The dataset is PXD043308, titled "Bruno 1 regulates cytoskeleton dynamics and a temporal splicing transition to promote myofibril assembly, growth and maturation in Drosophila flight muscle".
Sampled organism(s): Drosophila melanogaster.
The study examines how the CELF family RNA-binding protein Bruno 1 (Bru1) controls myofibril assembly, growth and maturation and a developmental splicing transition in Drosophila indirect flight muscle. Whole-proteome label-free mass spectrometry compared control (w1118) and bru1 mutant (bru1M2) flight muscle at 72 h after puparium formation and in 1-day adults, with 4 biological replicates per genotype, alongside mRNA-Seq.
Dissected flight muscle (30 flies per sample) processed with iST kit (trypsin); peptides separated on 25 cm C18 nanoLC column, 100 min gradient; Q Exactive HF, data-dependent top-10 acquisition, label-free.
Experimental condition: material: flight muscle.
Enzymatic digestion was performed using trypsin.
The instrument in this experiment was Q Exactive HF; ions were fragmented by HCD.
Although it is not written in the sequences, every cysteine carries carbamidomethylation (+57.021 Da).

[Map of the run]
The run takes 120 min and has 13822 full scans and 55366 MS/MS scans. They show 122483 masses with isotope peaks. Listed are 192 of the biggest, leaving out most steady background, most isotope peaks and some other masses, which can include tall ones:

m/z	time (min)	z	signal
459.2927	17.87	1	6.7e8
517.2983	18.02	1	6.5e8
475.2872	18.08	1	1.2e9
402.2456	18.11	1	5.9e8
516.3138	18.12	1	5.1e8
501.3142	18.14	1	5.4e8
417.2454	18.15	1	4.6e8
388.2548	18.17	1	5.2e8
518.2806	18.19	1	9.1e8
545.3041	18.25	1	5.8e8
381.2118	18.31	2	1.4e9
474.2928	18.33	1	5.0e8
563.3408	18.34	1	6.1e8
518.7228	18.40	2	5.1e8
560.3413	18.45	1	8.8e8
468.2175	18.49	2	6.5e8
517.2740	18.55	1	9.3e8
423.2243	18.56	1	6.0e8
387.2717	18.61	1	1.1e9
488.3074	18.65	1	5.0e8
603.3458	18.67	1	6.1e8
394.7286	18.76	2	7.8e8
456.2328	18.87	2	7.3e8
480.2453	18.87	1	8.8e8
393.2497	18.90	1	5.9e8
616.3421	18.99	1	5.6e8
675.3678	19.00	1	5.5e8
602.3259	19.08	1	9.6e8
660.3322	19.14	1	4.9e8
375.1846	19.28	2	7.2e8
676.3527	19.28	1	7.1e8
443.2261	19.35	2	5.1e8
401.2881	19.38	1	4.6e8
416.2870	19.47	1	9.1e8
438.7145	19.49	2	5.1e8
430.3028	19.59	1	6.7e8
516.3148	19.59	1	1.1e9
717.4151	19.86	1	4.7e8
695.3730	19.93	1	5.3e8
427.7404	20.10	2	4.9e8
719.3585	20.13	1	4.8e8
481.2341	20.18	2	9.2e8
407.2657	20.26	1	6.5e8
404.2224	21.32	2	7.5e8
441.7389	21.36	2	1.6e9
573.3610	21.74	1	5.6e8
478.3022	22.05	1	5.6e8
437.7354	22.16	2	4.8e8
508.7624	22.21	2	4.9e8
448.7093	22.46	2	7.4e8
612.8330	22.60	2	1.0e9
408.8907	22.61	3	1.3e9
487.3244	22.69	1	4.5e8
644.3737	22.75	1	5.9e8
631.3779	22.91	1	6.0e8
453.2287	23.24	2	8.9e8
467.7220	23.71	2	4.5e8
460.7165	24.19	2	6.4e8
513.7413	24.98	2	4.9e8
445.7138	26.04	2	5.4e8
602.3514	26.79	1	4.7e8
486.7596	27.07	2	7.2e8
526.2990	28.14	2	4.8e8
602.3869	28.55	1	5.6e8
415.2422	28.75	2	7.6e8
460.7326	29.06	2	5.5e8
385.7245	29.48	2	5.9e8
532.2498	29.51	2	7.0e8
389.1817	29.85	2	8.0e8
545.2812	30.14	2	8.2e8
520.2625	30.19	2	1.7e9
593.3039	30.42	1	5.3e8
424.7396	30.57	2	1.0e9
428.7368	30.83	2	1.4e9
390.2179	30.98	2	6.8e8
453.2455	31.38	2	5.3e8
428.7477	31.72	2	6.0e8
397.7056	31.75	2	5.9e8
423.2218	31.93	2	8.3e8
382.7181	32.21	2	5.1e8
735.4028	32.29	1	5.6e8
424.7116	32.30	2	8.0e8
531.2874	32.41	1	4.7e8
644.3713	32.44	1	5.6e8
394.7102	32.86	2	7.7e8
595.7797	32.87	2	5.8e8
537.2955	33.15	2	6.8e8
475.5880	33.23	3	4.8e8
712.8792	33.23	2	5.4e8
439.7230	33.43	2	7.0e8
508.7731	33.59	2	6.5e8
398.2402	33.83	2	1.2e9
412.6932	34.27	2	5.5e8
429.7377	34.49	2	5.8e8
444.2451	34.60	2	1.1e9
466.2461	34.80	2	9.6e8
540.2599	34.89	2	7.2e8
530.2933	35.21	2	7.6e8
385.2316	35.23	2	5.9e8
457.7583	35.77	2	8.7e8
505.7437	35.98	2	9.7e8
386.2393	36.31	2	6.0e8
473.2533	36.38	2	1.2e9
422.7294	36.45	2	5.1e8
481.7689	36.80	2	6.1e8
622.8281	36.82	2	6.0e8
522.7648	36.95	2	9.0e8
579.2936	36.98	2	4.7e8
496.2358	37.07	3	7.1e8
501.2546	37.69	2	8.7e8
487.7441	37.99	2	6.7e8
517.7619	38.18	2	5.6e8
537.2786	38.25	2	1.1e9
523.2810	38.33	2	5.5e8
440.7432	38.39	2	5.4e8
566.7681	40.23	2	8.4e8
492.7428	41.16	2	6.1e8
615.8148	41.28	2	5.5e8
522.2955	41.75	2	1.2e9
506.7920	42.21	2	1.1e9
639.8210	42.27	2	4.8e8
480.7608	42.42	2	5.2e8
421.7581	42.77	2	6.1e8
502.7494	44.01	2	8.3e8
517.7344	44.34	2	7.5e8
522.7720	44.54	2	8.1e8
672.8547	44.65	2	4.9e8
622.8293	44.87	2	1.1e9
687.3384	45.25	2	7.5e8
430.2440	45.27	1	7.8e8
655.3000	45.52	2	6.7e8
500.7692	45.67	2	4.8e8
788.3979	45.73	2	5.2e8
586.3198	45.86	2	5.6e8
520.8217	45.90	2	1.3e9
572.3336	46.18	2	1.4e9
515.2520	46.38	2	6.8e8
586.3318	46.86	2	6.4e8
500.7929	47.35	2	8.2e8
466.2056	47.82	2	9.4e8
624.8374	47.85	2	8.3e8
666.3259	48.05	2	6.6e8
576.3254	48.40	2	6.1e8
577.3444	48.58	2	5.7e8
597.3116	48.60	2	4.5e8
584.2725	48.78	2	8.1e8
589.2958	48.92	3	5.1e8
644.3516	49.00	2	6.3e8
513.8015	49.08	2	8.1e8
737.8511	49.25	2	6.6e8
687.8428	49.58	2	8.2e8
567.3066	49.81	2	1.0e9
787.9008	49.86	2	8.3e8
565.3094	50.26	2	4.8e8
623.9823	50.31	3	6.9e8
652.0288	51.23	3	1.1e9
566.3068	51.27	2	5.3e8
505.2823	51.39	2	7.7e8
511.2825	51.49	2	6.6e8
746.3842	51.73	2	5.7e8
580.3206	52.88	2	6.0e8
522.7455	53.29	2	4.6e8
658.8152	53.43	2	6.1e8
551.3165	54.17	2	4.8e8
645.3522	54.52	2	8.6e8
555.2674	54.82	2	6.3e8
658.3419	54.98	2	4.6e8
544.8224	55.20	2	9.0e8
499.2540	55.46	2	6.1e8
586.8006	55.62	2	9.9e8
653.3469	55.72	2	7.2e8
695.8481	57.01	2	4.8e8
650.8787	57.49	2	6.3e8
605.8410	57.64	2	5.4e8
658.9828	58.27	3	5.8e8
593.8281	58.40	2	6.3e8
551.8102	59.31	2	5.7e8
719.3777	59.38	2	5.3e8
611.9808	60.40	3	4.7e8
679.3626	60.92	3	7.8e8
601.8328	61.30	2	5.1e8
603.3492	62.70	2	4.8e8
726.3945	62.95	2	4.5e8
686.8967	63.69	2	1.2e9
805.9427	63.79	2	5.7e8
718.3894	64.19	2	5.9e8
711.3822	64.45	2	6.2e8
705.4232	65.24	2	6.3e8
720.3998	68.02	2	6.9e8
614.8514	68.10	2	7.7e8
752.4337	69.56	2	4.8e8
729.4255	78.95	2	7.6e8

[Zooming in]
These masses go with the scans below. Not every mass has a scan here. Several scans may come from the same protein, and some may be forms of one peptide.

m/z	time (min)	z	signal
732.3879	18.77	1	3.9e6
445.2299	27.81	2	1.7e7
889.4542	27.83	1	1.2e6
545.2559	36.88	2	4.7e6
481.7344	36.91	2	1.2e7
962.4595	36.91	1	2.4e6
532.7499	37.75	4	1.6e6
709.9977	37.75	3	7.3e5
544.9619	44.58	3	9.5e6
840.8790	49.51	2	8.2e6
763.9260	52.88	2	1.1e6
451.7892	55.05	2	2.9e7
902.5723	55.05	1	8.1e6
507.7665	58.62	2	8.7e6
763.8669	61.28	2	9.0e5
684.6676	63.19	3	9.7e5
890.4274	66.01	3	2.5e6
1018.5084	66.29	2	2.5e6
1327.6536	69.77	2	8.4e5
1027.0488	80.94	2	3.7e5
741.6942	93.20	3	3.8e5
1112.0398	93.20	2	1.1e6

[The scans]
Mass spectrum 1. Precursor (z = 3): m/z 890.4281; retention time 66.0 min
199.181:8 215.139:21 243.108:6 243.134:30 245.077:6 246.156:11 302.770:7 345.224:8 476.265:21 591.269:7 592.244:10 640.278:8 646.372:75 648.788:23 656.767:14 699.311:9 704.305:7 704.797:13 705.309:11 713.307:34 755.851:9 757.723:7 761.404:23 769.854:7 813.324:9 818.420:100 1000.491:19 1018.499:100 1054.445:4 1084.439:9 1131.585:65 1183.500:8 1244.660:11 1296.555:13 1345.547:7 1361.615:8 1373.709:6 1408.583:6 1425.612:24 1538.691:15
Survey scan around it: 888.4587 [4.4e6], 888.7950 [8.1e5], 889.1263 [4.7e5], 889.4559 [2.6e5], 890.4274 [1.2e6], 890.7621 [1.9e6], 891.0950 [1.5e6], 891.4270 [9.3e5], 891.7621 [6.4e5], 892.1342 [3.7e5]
Peptide candidates: {"IENQQGM[Oxidation]HNLDEIIEAGDGIMVAR": "99%"}
Peaks accounted for: y2 +AR 246.156, y3 +V 345.224, y4 +M 476.265, y6 +GI 646.372, y7 +D 761.404, y8 +G 818.420, y10 +EA 1018.499, y11 +I 1131.585, y12 +I 1244.660, y13 +E 1373.709, y18++ 1000.491, b2 +IE 243.134, b10++ 591.269, b11 +D 1296.555, b11++ 648.788, b12 +E 1425.612, b12++ 713.307, b13 +I 1538.691, b13++ 769.854, b11-NH3++ 640.278, b12-CH4SO 1361.615, b12-NH3 1408.583, b12-H2O++ 704.305, b12-NH3++ 704.797, a2 215.139, int(NQ) 243.108, int(DE) 245.077

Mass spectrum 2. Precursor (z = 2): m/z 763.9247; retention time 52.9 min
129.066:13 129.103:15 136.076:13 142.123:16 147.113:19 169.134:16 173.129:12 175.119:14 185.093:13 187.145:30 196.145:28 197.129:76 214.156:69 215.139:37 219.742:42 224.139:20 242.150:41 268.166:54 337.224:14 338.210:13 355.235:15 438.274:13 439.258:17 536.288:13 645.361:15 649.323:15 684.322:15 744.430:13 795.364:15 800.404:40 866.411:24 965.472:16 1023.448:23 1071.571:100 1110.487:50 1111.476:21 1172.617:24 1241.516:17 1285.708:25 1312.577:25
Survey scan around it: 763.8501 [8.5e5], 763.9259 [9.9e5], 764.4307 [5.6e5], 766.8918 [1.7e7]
Peptide candidates: {"QILTPTEVEQLQK": "99%"}
Peaks accounted for: y1 +K 147.113, y5 645.361, y6 +V 744.430, y9 +PTE 1071.571, y9++ 536.288, y10 +T 1172.617, y11 +L 1285.708, b2 +QI 242.150, b3 +L 355.235, y1-H2O 129.103, b2-H2O 224.139, b3-H2O 337.224, b3-NH3 338.210, b4-H2O 438.274, b4-NH3 439.258, a2 214.156, int(PTEVEQ) 684.322

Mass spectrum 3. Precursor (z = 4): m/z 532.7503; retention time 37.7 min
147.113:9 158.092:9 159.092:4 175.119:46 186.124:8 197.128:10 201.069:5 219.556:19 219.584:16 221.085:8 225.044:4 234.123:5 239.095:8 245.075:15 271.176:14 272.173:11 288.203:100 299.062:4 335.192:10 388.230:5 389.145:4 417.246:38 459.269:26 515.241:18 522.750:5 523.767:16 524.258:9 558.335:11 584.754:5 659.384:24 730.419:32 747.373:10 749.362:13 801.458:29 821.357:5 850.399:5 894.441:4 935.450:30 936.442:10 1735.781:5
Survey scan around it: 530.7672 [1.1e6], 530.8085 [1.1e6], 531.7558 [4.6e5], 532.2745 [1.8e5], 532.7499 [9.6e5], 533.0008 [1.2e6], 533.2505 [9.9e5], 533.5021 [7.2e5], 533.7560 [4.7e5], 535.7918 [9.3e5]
Peptide candidates: {"MNFSHGSHEYHAATVANVR": "90%"}
Peaks accounted for: y1 +R 175.119, y3 +NV 388.230, y4 +A 459.269, y5 +V 558.335, y6 +T 659.384, y7 +A 730.419, y8 +A 801.458, y1-NH3 158.092, y14-H2O++ 747.373

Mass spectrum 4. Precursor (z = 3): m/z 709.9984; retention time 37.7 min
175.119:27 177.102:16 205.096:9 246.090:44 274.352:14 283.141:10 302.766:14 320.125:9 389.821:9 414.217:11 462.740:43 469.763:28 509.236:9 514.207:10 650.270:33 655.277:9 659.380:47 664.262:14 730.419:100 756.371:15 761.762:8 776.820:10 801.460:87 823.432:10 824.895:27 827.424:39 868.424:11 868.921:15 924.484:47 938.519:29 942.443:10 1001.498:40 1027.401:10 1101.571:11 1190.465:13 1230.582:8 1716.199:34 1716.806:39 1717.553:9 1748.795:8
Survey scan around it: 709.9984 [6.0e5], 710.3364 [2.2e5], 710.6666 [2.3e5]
The same neutral mass as scan 3, at another charge and at about the same time. Shared peaks include that scan's y1, y6, y7 and y8.
Peptide candidates: {"MNFSHGSHEYHAATVANVR": "99%"}
Peaks accounted for: y1 +R 175.119, y6 659.380, y7 +A 730.419, y8 +A 801.460, y9 +H 938.519, y9++ 469.763, y10 +Y 1101.571, y14++ 756.371, y15++ +H 824.895, y16++ +S 868.424, b2 +MN 246.090, b9 1027.401, b9++ 514.207, b10 +Y 1190.465, b11++ +H 664.262, b14-H2O++ 776.820, y16++ M+1 868.921

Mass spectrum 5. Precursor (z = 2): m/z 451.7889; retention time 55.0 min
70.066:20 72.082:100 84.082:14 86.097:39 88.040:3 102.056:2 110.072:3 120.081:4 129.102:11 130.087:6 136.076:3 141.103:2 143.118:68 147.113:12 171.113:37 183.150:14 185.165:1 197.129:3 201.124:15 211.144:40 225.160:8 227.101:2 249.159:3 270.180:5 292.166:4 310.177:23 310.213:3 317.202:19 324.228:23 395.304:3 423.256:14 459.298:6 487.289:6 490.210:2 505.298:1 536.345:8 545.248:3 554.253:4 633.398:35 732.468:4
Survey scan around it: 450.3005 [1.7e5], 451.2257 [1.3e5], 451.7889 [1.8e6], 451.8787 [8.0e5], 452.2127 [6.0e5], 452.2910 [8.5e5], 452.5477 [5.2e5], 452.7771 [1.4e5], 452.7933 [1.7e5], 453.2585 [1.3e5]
Peptide candidates: {"GLVPLIYK": "99%"}
Peaks accounted for: y1 +K 147.113, y2 +Y 310.177, y3 +I 423.256, y4 +L 536.345, y5 +P 633.398, y5++ 317.202, y6 +V 732.468, b2 +GL 171.113, b3 +V 270.180, y1-H2O 129.102, y1-NH3 130.087, y2-H2O 292.166, a2 143.118, int(PL-CO) 183.150, int(VP) 197.129, int(PL) 211.144, int(LVP) 310.213, int(PLI) 324.228, int(PLIY) 487.289, immonium P 70.066, immonium V 72.082, immonium K-NH3 84.082, immonium L/I 86.097, immonium Y 136.076

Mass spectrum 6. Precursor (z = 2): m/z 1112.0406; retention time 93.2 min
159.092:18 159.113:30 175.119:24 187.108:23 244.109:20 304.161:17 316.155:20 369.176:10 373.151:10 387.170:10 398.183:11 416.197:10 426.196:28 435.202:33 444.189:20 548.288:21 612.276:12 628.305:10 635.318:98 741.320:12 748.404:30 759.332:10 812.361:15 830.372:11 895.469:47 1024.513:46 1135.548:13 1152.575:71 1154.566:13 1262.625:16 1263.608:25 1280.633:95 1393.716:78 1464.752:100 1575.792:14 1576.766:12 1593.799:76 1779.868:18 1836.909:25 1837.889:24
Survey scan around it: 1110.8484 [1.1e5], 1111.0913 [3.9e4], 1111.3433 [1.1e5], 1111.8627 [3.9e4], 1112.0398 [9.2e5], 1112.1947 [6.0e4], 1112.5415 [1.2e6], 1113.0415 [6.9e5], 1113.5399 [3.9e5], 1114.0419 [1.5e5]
Peptide candidates: {"SVEAGWEALQQEFISLMER": "99%"}
Peaks accounted for: y1 +R 175.119, y2 +E 304.161, y3 +M 435.202, y4 +L 548.288, y5 +S 635.318, y6 +I 748.404, y7 +F 895.469, y8 +E 1024.513, y9 +Q 1152.575, y10 +Q 1280.633, y11 +L 1393.716, y12 +A 1464.752, y13 +E 1593.799, y14 +W 1779.868, y15 +G 1836.909, b2 +SV 187.108, b3 +E 316.155, b7 759.332, b8 +A 830.372, y9-NH3 1135.548, y10-H2O 1262.625, y10-NH3 1263.608, y13-H2O 1575.792, y13-NH3 1576.766, b4-H2O 369.176, b5-H2O 426.196, b6-H2O 612.276, b7-H2O 741.320, b8-H2O 812.361, a2 159.113, int(GW) 244.109, int(GWE) 373.151, int(EAGW) 444.189, immonium W 159.092

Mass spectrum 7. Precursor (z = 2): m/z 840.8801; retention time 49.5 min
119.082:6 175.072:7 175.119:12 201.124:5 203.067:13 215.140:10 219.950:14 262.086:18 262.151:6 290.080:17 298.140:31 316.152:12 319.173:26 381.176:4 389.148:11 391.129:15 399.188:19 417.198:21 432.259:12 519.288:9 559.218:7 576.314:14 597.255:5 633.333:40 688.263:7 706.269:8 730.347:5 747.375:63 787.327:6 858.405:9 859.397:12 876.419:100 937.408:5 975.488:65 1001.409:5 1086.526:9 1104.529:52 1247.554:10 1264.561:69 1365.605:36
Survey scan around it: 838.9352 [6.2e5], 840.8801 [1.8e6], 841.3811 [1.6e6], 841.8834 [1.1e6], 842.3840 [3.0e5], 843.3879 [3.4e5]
Peptide candidates: {"DSLTCEVENGGSLGSR": "99%"}
Peaks accounted for: y1 +R 175.119, y2 +S 262.151, y3 +G 319.173, y4 +L 432.259, y5 +S 519.288, y6 +G 576.314, y7 +G 633.333, y8 +N 747.375, y9 +E 876.419, y10 +V 975.488, y11 +E 1104.529, y12 +C 1264.561, y13 +T 1365.605, b2 +DS 203.067, b3 +L 316.152, b4 +T 417.198, b6 +CE 706.269, y8-NH3 730.347, y9-H2O 858.405, y9-NH3 859.397, y11-H2O 1086.526, b3-H2O 298.140, b4-H2O 399.188, b5-H2O 559.218, b6-H2O 688.263, b7-H2O 787.327, a2 175.072, int(SL) 201.124, int(LT) 215.140, int(TC) 262.086, int(CE) 290.080, int(CEV) 389.148, int(TCE) 391.129

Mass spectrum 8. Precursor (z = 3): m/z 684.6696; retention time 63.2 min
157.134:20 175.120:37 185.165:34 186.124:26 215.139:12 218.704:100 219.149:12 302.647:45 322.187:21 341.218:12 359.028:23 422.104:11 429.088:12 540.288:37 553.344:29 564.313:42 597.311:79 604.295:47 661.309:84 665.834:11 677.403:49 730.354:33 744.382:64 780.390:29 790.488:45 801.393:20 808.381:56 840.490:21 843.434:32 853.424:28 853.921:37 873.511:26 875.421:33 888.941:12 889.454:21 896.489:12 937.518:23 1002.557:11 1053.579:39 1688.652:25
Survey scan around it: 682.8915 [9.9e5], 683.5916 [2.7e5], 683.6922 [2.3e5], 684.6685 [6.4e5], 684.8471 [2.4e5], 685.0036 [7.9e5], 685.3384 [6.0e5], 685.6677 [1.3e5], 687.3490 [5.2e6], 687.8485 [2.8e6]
Peptide candidates: {"LVQTEETLAQMFGPGQM[Oxidation]R": "90%"}
Peaks accounted for: y1 +R 175.120, y5 604.295, y5++ 302.647, y6 +G 661.309, y7 +F 808.381, b3 +LVQ 341.218, b7 801.393, y5-CH4SO 540.288, y6-CH4SO 597.311, y7-CH4SO 744.382, y8-CH4SO 875.421, b8-H2O 896.489, a2 185.165

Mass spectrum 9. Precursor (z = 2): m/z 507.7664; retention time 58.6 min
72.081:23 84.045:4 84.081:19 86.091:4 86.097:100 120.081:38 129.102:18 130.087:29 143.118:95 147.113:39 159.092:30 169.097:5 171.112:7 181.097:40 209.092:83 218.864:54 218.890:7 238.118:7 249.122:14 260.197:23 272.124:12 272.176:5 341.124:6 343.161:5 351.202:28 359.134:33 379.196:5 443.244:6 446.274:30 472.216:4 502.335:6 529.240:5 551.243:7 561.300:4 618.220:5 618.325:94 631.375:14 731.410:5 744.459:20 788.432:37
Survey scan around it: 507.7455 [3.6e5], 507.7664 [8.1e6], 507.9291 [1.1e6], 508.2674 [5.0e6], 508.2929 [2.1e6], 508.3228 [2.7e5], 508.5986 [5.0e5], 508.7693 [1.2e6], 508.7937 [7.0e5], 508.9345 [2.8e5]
Peptide candidates: {"EPGLGDWLK": "99%"}
Peaks accounted for: y1 +K 147.113, y2 +L 260.197, y3 +W 446.274, y4 +D 561.300, y5 +G 618.325, y6 +L 731.410, y7 +G 788.432, y8++ +P 443.244, y1-H2O 129.102, y1-NH3 130.087, b2-H2O 209.092, b4-H2O 379.196, b6-H2O 551.243, int(GL-CO) 143.118, int(GL) 171.112, int(GLGD) 343.161, int(GDW) 359.134, int(LGDW) 472.216, immonium E-H2O 84.045, immonium K-NH3 84.081, immonium L/I 86.097, immonium W 159.092

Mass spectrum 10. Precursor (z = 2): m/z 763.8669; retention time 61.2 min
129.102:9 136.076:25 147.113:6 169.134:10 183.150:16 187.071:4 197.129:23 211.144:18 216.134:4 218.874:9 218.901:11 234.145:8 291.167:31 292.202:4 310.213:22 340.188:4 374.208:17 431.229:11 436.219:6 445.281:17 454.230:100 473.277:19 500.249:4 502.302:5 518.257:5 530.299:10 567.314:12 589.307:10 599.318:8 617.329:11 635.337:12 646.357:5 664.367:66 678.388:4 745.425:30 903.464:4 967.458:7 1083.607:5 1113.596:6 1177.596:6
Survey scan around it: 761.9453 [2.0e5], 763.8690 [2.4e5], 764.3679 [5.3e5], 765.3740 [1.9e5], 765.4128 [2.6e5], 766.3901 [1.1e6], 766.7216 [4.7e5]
Peptide candidates: {"GEYPLECVLTM[Oxidation]AK": "90%"}
Peaks accounted for: y1 +K 147.113, y6 678.388, y8 +EC 967.458, y10 +PL 1177.596, y10++ 589.307, b2 +GE 187.071, y1-H2O 129.102, y8-CH4SO 903.464, y10-CH4SO 1113.596, immonium Y 136.076

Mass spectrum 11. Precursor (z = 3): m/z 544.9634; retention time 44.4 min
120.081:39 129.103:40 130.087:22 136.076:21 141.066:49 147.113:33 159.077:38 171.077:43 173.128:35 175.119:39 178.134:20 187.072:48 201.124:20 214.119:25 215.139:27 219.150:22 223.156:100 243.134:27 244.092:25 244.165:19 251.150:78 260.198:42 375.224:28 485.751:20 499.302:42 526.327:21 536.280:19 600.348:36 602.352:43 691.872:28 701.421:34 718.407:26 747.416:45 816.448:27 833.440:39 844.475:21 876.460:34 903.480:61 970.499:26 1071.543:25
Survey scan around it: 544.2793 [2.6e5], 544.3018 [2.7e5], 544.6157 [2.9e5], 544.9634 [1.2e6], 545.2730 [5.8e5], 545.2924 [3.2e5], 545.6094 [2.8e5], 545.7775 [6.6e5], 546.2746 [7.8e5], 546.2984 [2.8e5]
Peptide candidates: {"HLPTLTHDELTTVR": "90%"}
Peaks accounted for: y1 +R 175.119, y6 718.407, y7 +D 833.440, y8 +H 970.499, y8++ 485.751, y9 +T 1071.543, y9++ 536.280, y12++ +PTL 691.872, b2 +HL 251.150, a2 223.156

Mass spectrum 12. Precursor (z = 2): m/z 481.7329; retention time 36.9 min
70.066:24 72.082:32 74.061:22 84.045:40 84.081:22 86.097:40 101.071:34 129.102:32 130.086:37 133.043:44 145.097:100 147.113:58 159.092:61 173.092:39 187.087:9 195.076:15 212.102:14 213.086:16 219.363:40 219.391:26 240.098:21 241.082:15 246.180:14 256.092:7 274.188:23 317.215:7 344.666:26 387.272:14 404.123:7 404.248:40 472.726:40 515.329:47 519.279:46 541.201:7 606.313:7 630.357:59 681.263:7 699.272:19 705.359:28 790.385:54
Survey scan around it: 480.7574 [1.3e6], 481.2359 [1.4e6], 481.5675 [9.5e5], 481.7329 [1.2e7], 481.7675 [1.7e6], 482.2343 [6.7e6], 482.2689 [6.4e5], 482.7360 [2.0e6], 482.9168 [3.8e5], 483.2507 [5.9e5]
Peptide candidates: {"QEWDSAVK": "99%"}
Peaks accounted for: y1 +K 147.113, y2 +V 246.180, y3 +A 317.215, y4 +S 404.248, y5 +D 519.279, y6 +W 705.359, y1-H2O 129.102, y1-NH3 130.086, y6-NH3++ 344.666, b2-H2O 240.098, b2-NH3 241.082, b4-H2O 541.201, b6-H2O 699.272, a1 101.071, p-H2O++ 472.726, immonium V 72.082, immonium E-H2O 84.045, immonium K-NH3 84.081, immonium W 159.092

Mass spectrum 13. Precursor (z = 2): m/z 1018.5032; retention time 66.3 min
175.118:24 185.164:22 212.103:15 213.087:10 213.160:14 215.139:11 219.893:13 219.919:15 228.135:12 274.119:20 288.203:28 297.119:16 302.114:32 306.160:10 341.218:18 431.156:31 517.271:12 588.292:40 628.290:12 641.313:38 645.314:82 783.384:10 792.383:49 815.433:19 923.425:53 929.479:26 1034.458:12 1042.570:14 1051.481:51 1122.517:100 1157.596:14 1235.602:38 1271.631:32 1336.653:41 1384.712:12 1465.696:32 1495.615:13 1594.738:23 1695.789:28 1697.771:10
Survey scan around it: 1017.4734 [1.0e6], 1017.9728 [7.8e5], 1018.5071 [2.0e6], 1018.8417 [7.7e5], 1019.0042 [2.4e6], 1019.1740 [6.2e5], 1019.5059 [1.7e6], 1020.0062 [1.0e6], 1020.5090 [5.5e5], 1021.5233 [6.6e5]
Compared with scan 8, this peptide measures about 16.00 Da lighter. Shared peaks include that scan's b3 and y1. Shifted by that mass: that scan's y5 to 588.292, y6 to 645.314, y7 to 792.383.
Peptide candidates: {"LVQTEETLAQMFGPGQMR": "99%"}
Peaks accounted for: y1 +R 175.118, y2 +M 306.160, y5 +PGQ 588.292, y6 +G 645.314, y7 +F 792.383, y8 +M 923.425, y9 +Q 1051.481, y10 +A 1122.517, y11 +L 1235.602, y12 +T 1336.653, y13 +E 1465.696, y14 +E 1594.738, y15 +T 1695.789, b2 +LV 213.160, b3 +Q 341.218, y6-NH3 628.290, y9-NH3 1034.458, b7-H2O 783.384, a2 185.164, int(GPG) 212.103, int(TL) 215.139, int(VQ) 228.135

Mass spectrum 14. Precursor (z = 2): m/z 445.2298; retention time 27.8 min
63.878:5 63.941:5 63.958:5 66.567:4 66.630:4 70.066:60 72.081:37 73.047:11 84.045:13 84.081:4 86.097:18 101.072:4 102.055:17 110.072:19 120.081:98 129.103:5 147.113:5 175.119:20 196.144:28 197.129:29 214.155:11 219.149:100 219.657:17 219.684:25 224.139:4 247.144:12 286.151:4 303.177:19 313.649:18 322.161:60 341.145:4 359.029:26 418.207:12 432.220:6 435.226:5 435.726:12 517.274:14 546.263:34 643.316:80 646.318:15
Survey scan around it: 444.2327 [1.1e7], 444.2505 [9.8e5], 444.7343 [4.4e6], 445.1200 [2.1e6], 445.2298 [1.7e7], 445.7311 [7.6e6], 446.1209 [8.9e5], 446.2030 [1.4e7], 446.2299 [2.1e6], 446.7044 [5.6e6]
Peptide candidates: {"FVPNEQR": "99%"}
Peaks accounted for: y1 +R 175.119, y2 +Q 303.177, y3 +E 432.220, y4 +N 546.263, y5 +P 643.316, y5++ 322.161, b2 +FV 247.144, y2-NH3 286.151, y5-NH3++ 313.649, a2 219.149, int(VP) 197.129, int(PNE) 341.145, immonium P 70.066, immonium V 72.081, immonium E-H2O 84.045, immonium Q 101.072, immonium E 102.055, immonium F 120.081

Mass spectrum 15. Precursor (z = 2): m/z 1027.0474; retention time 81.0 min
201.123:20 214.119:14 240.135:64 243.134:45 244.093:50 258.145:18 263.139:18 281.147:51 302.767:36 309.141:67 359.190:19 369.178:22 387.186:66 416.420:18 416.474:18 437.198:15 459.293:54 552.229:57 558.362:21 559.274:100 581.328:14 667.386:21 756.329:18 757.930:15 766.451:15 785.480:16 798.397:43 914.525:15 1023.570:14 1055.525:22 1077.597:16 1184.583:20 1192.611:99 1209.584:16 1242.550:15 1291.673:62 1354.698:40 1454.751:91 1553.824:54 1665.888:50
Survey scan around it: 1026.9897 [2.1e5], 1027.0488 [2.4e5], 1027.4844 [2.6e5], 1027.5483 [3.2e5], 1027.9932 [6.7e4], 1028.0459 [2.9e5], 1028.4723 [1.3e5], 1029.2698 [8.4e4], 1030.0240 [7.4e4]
Peptide candidates: {"GSLEIVYVDYENIVNVVK": "99%"}
Peaks accounted for: y4 459.293, y5 +V 558.362, y7 +NI 785.480, y8 +E 914.525, y9 +Y 1077.597, y10 +D 1192.611, y11 +V 1291.673, y12 +Y 1454.751, y13 +V 1553.824, b3 +GSL 258.145, b4 +E 387.186, b3-H2O 240.135, b4-H2O 369.178, b6-H2O 581.328, a4 359.190, int(SL) 201.123, int(VN) 214.119, int(LE) 243.134, int(EN) 244.093, int(VY) 263.139

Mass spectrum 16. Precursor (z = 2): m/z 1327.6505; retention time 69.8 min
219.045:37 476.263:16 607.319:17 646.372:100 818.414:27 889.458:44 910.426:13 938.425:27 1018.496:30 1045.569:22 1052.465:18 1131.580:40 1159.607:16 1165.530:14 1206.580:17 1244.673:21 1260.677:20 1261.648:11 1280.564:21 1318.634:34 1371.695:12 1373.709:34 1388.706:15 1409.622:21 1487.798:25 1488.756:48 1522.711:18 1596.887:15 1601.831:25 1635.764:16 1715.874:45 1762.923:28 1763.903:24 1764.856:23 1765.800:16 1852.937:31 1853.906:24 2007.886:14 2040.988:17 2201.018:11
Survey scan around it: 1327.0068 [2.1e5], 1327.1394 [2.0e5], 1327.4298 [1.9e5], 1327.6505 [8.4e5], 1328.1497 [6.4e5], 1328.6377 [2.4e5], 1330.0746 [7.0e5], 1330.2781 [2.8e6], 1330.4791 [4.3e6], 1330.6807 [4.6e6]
Peptide candidates: {"IENQQGMHNLDEIIEAGDGIMVAR selected as M+1": "99%"}
Peaks accounted for: y4 476.263, y6 +GI 646.372, y8 +GD 818.414, y9 +A 889.458, y10 +E 1018.496, y11 +I 1131.580, y12 +I 1244.673, y13 +E 1373.709, y14 +D 1488.756, y15 +L 1601.831, y16 +N 1715.874, y17 +H 1852.937, y19 +GM 2040.988, b8 938.425, b9 +N 1052.465, b10 +L 1165.530, b11 +D 1280.564, b12 +E 1409.622, b13 +I 1522.711, b14 +I 1635.764, b15 +E 1764.856, b18 +AGD 2007.886, a8 910.426, p-NH3++ 1318.634

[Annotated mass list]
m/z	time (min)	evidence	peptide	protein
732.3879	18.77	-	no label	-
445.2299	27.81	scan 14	FVPNEQR	RpL6
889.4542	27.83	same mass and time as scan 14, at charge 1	FVPNEQR	RpL6
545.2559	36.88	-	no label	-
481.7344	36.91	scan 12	QEWDSAVK	Opa1
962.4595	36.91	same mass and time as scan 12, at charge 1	QEWDSAVK	Opa1
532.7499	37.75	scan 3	MNFSHGSHEYHAATVANVR	Pyk
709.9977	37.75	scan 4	MNFSHGSHEYHAATVANVR	Pyk
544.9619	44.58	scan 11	HLPTLTHDELTTVR	Opa1
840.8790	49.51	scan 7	DSLTCEVENGGSLGSR	Pyk
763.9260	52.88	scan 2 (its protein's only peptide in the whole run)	QILTPTEVEQLQK	Ldh (rests on one peptide)
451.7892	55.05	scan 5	GLVPLIYK	Pyk
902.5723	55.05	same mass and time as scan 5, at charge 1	GLVPLIYK	Pyk
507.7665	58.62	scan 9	EPGLGDWLK	Pyk
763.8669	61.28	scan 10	GEYPLECVLTM[Oxidation]AK	Pyk
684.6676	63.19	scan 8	LVQTEETLAQMFGPGQM[Oxidation]R	Opa1
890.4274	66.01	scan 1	IENQQGM[Oxidation]HNLDEIIEAGDGIMVAR	Pyk
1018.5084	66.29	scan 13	LVQTEETLAQMFGPGQMR	Opa1
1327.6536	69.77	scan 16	IENQQGMHNLDEIIEAGDGIMVAR selected as M+1	Pyk
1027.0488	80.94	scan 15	GSLEIVYVDYENIVNVVK	Pyk
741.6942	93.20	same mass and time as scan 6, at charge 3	SVEAGWEALQQEFISLMER	Opa1
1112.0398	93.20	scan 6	SVEAGWEALQQEFISLMER	Opa1

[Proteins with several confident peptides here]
- Scans 1, 3, 4, 5, 7, 9, 10, 15 and 16: 7 peptides of Pyruvate kinase (Pyk, O62619). These scans cover residues 77-95, 155-172, 194-209, 274-297, 371-383 and 470-486 of its 533 residues.
- Scans 6, 8, 11, 12 and 13: 4 peptides of Dynamin-like GTPase OPA1, mitochondrial (Opa1, A1Z9N0). These scans cover residues 680-698, 751-758, 768-785 and 817-830 of its 972 residues.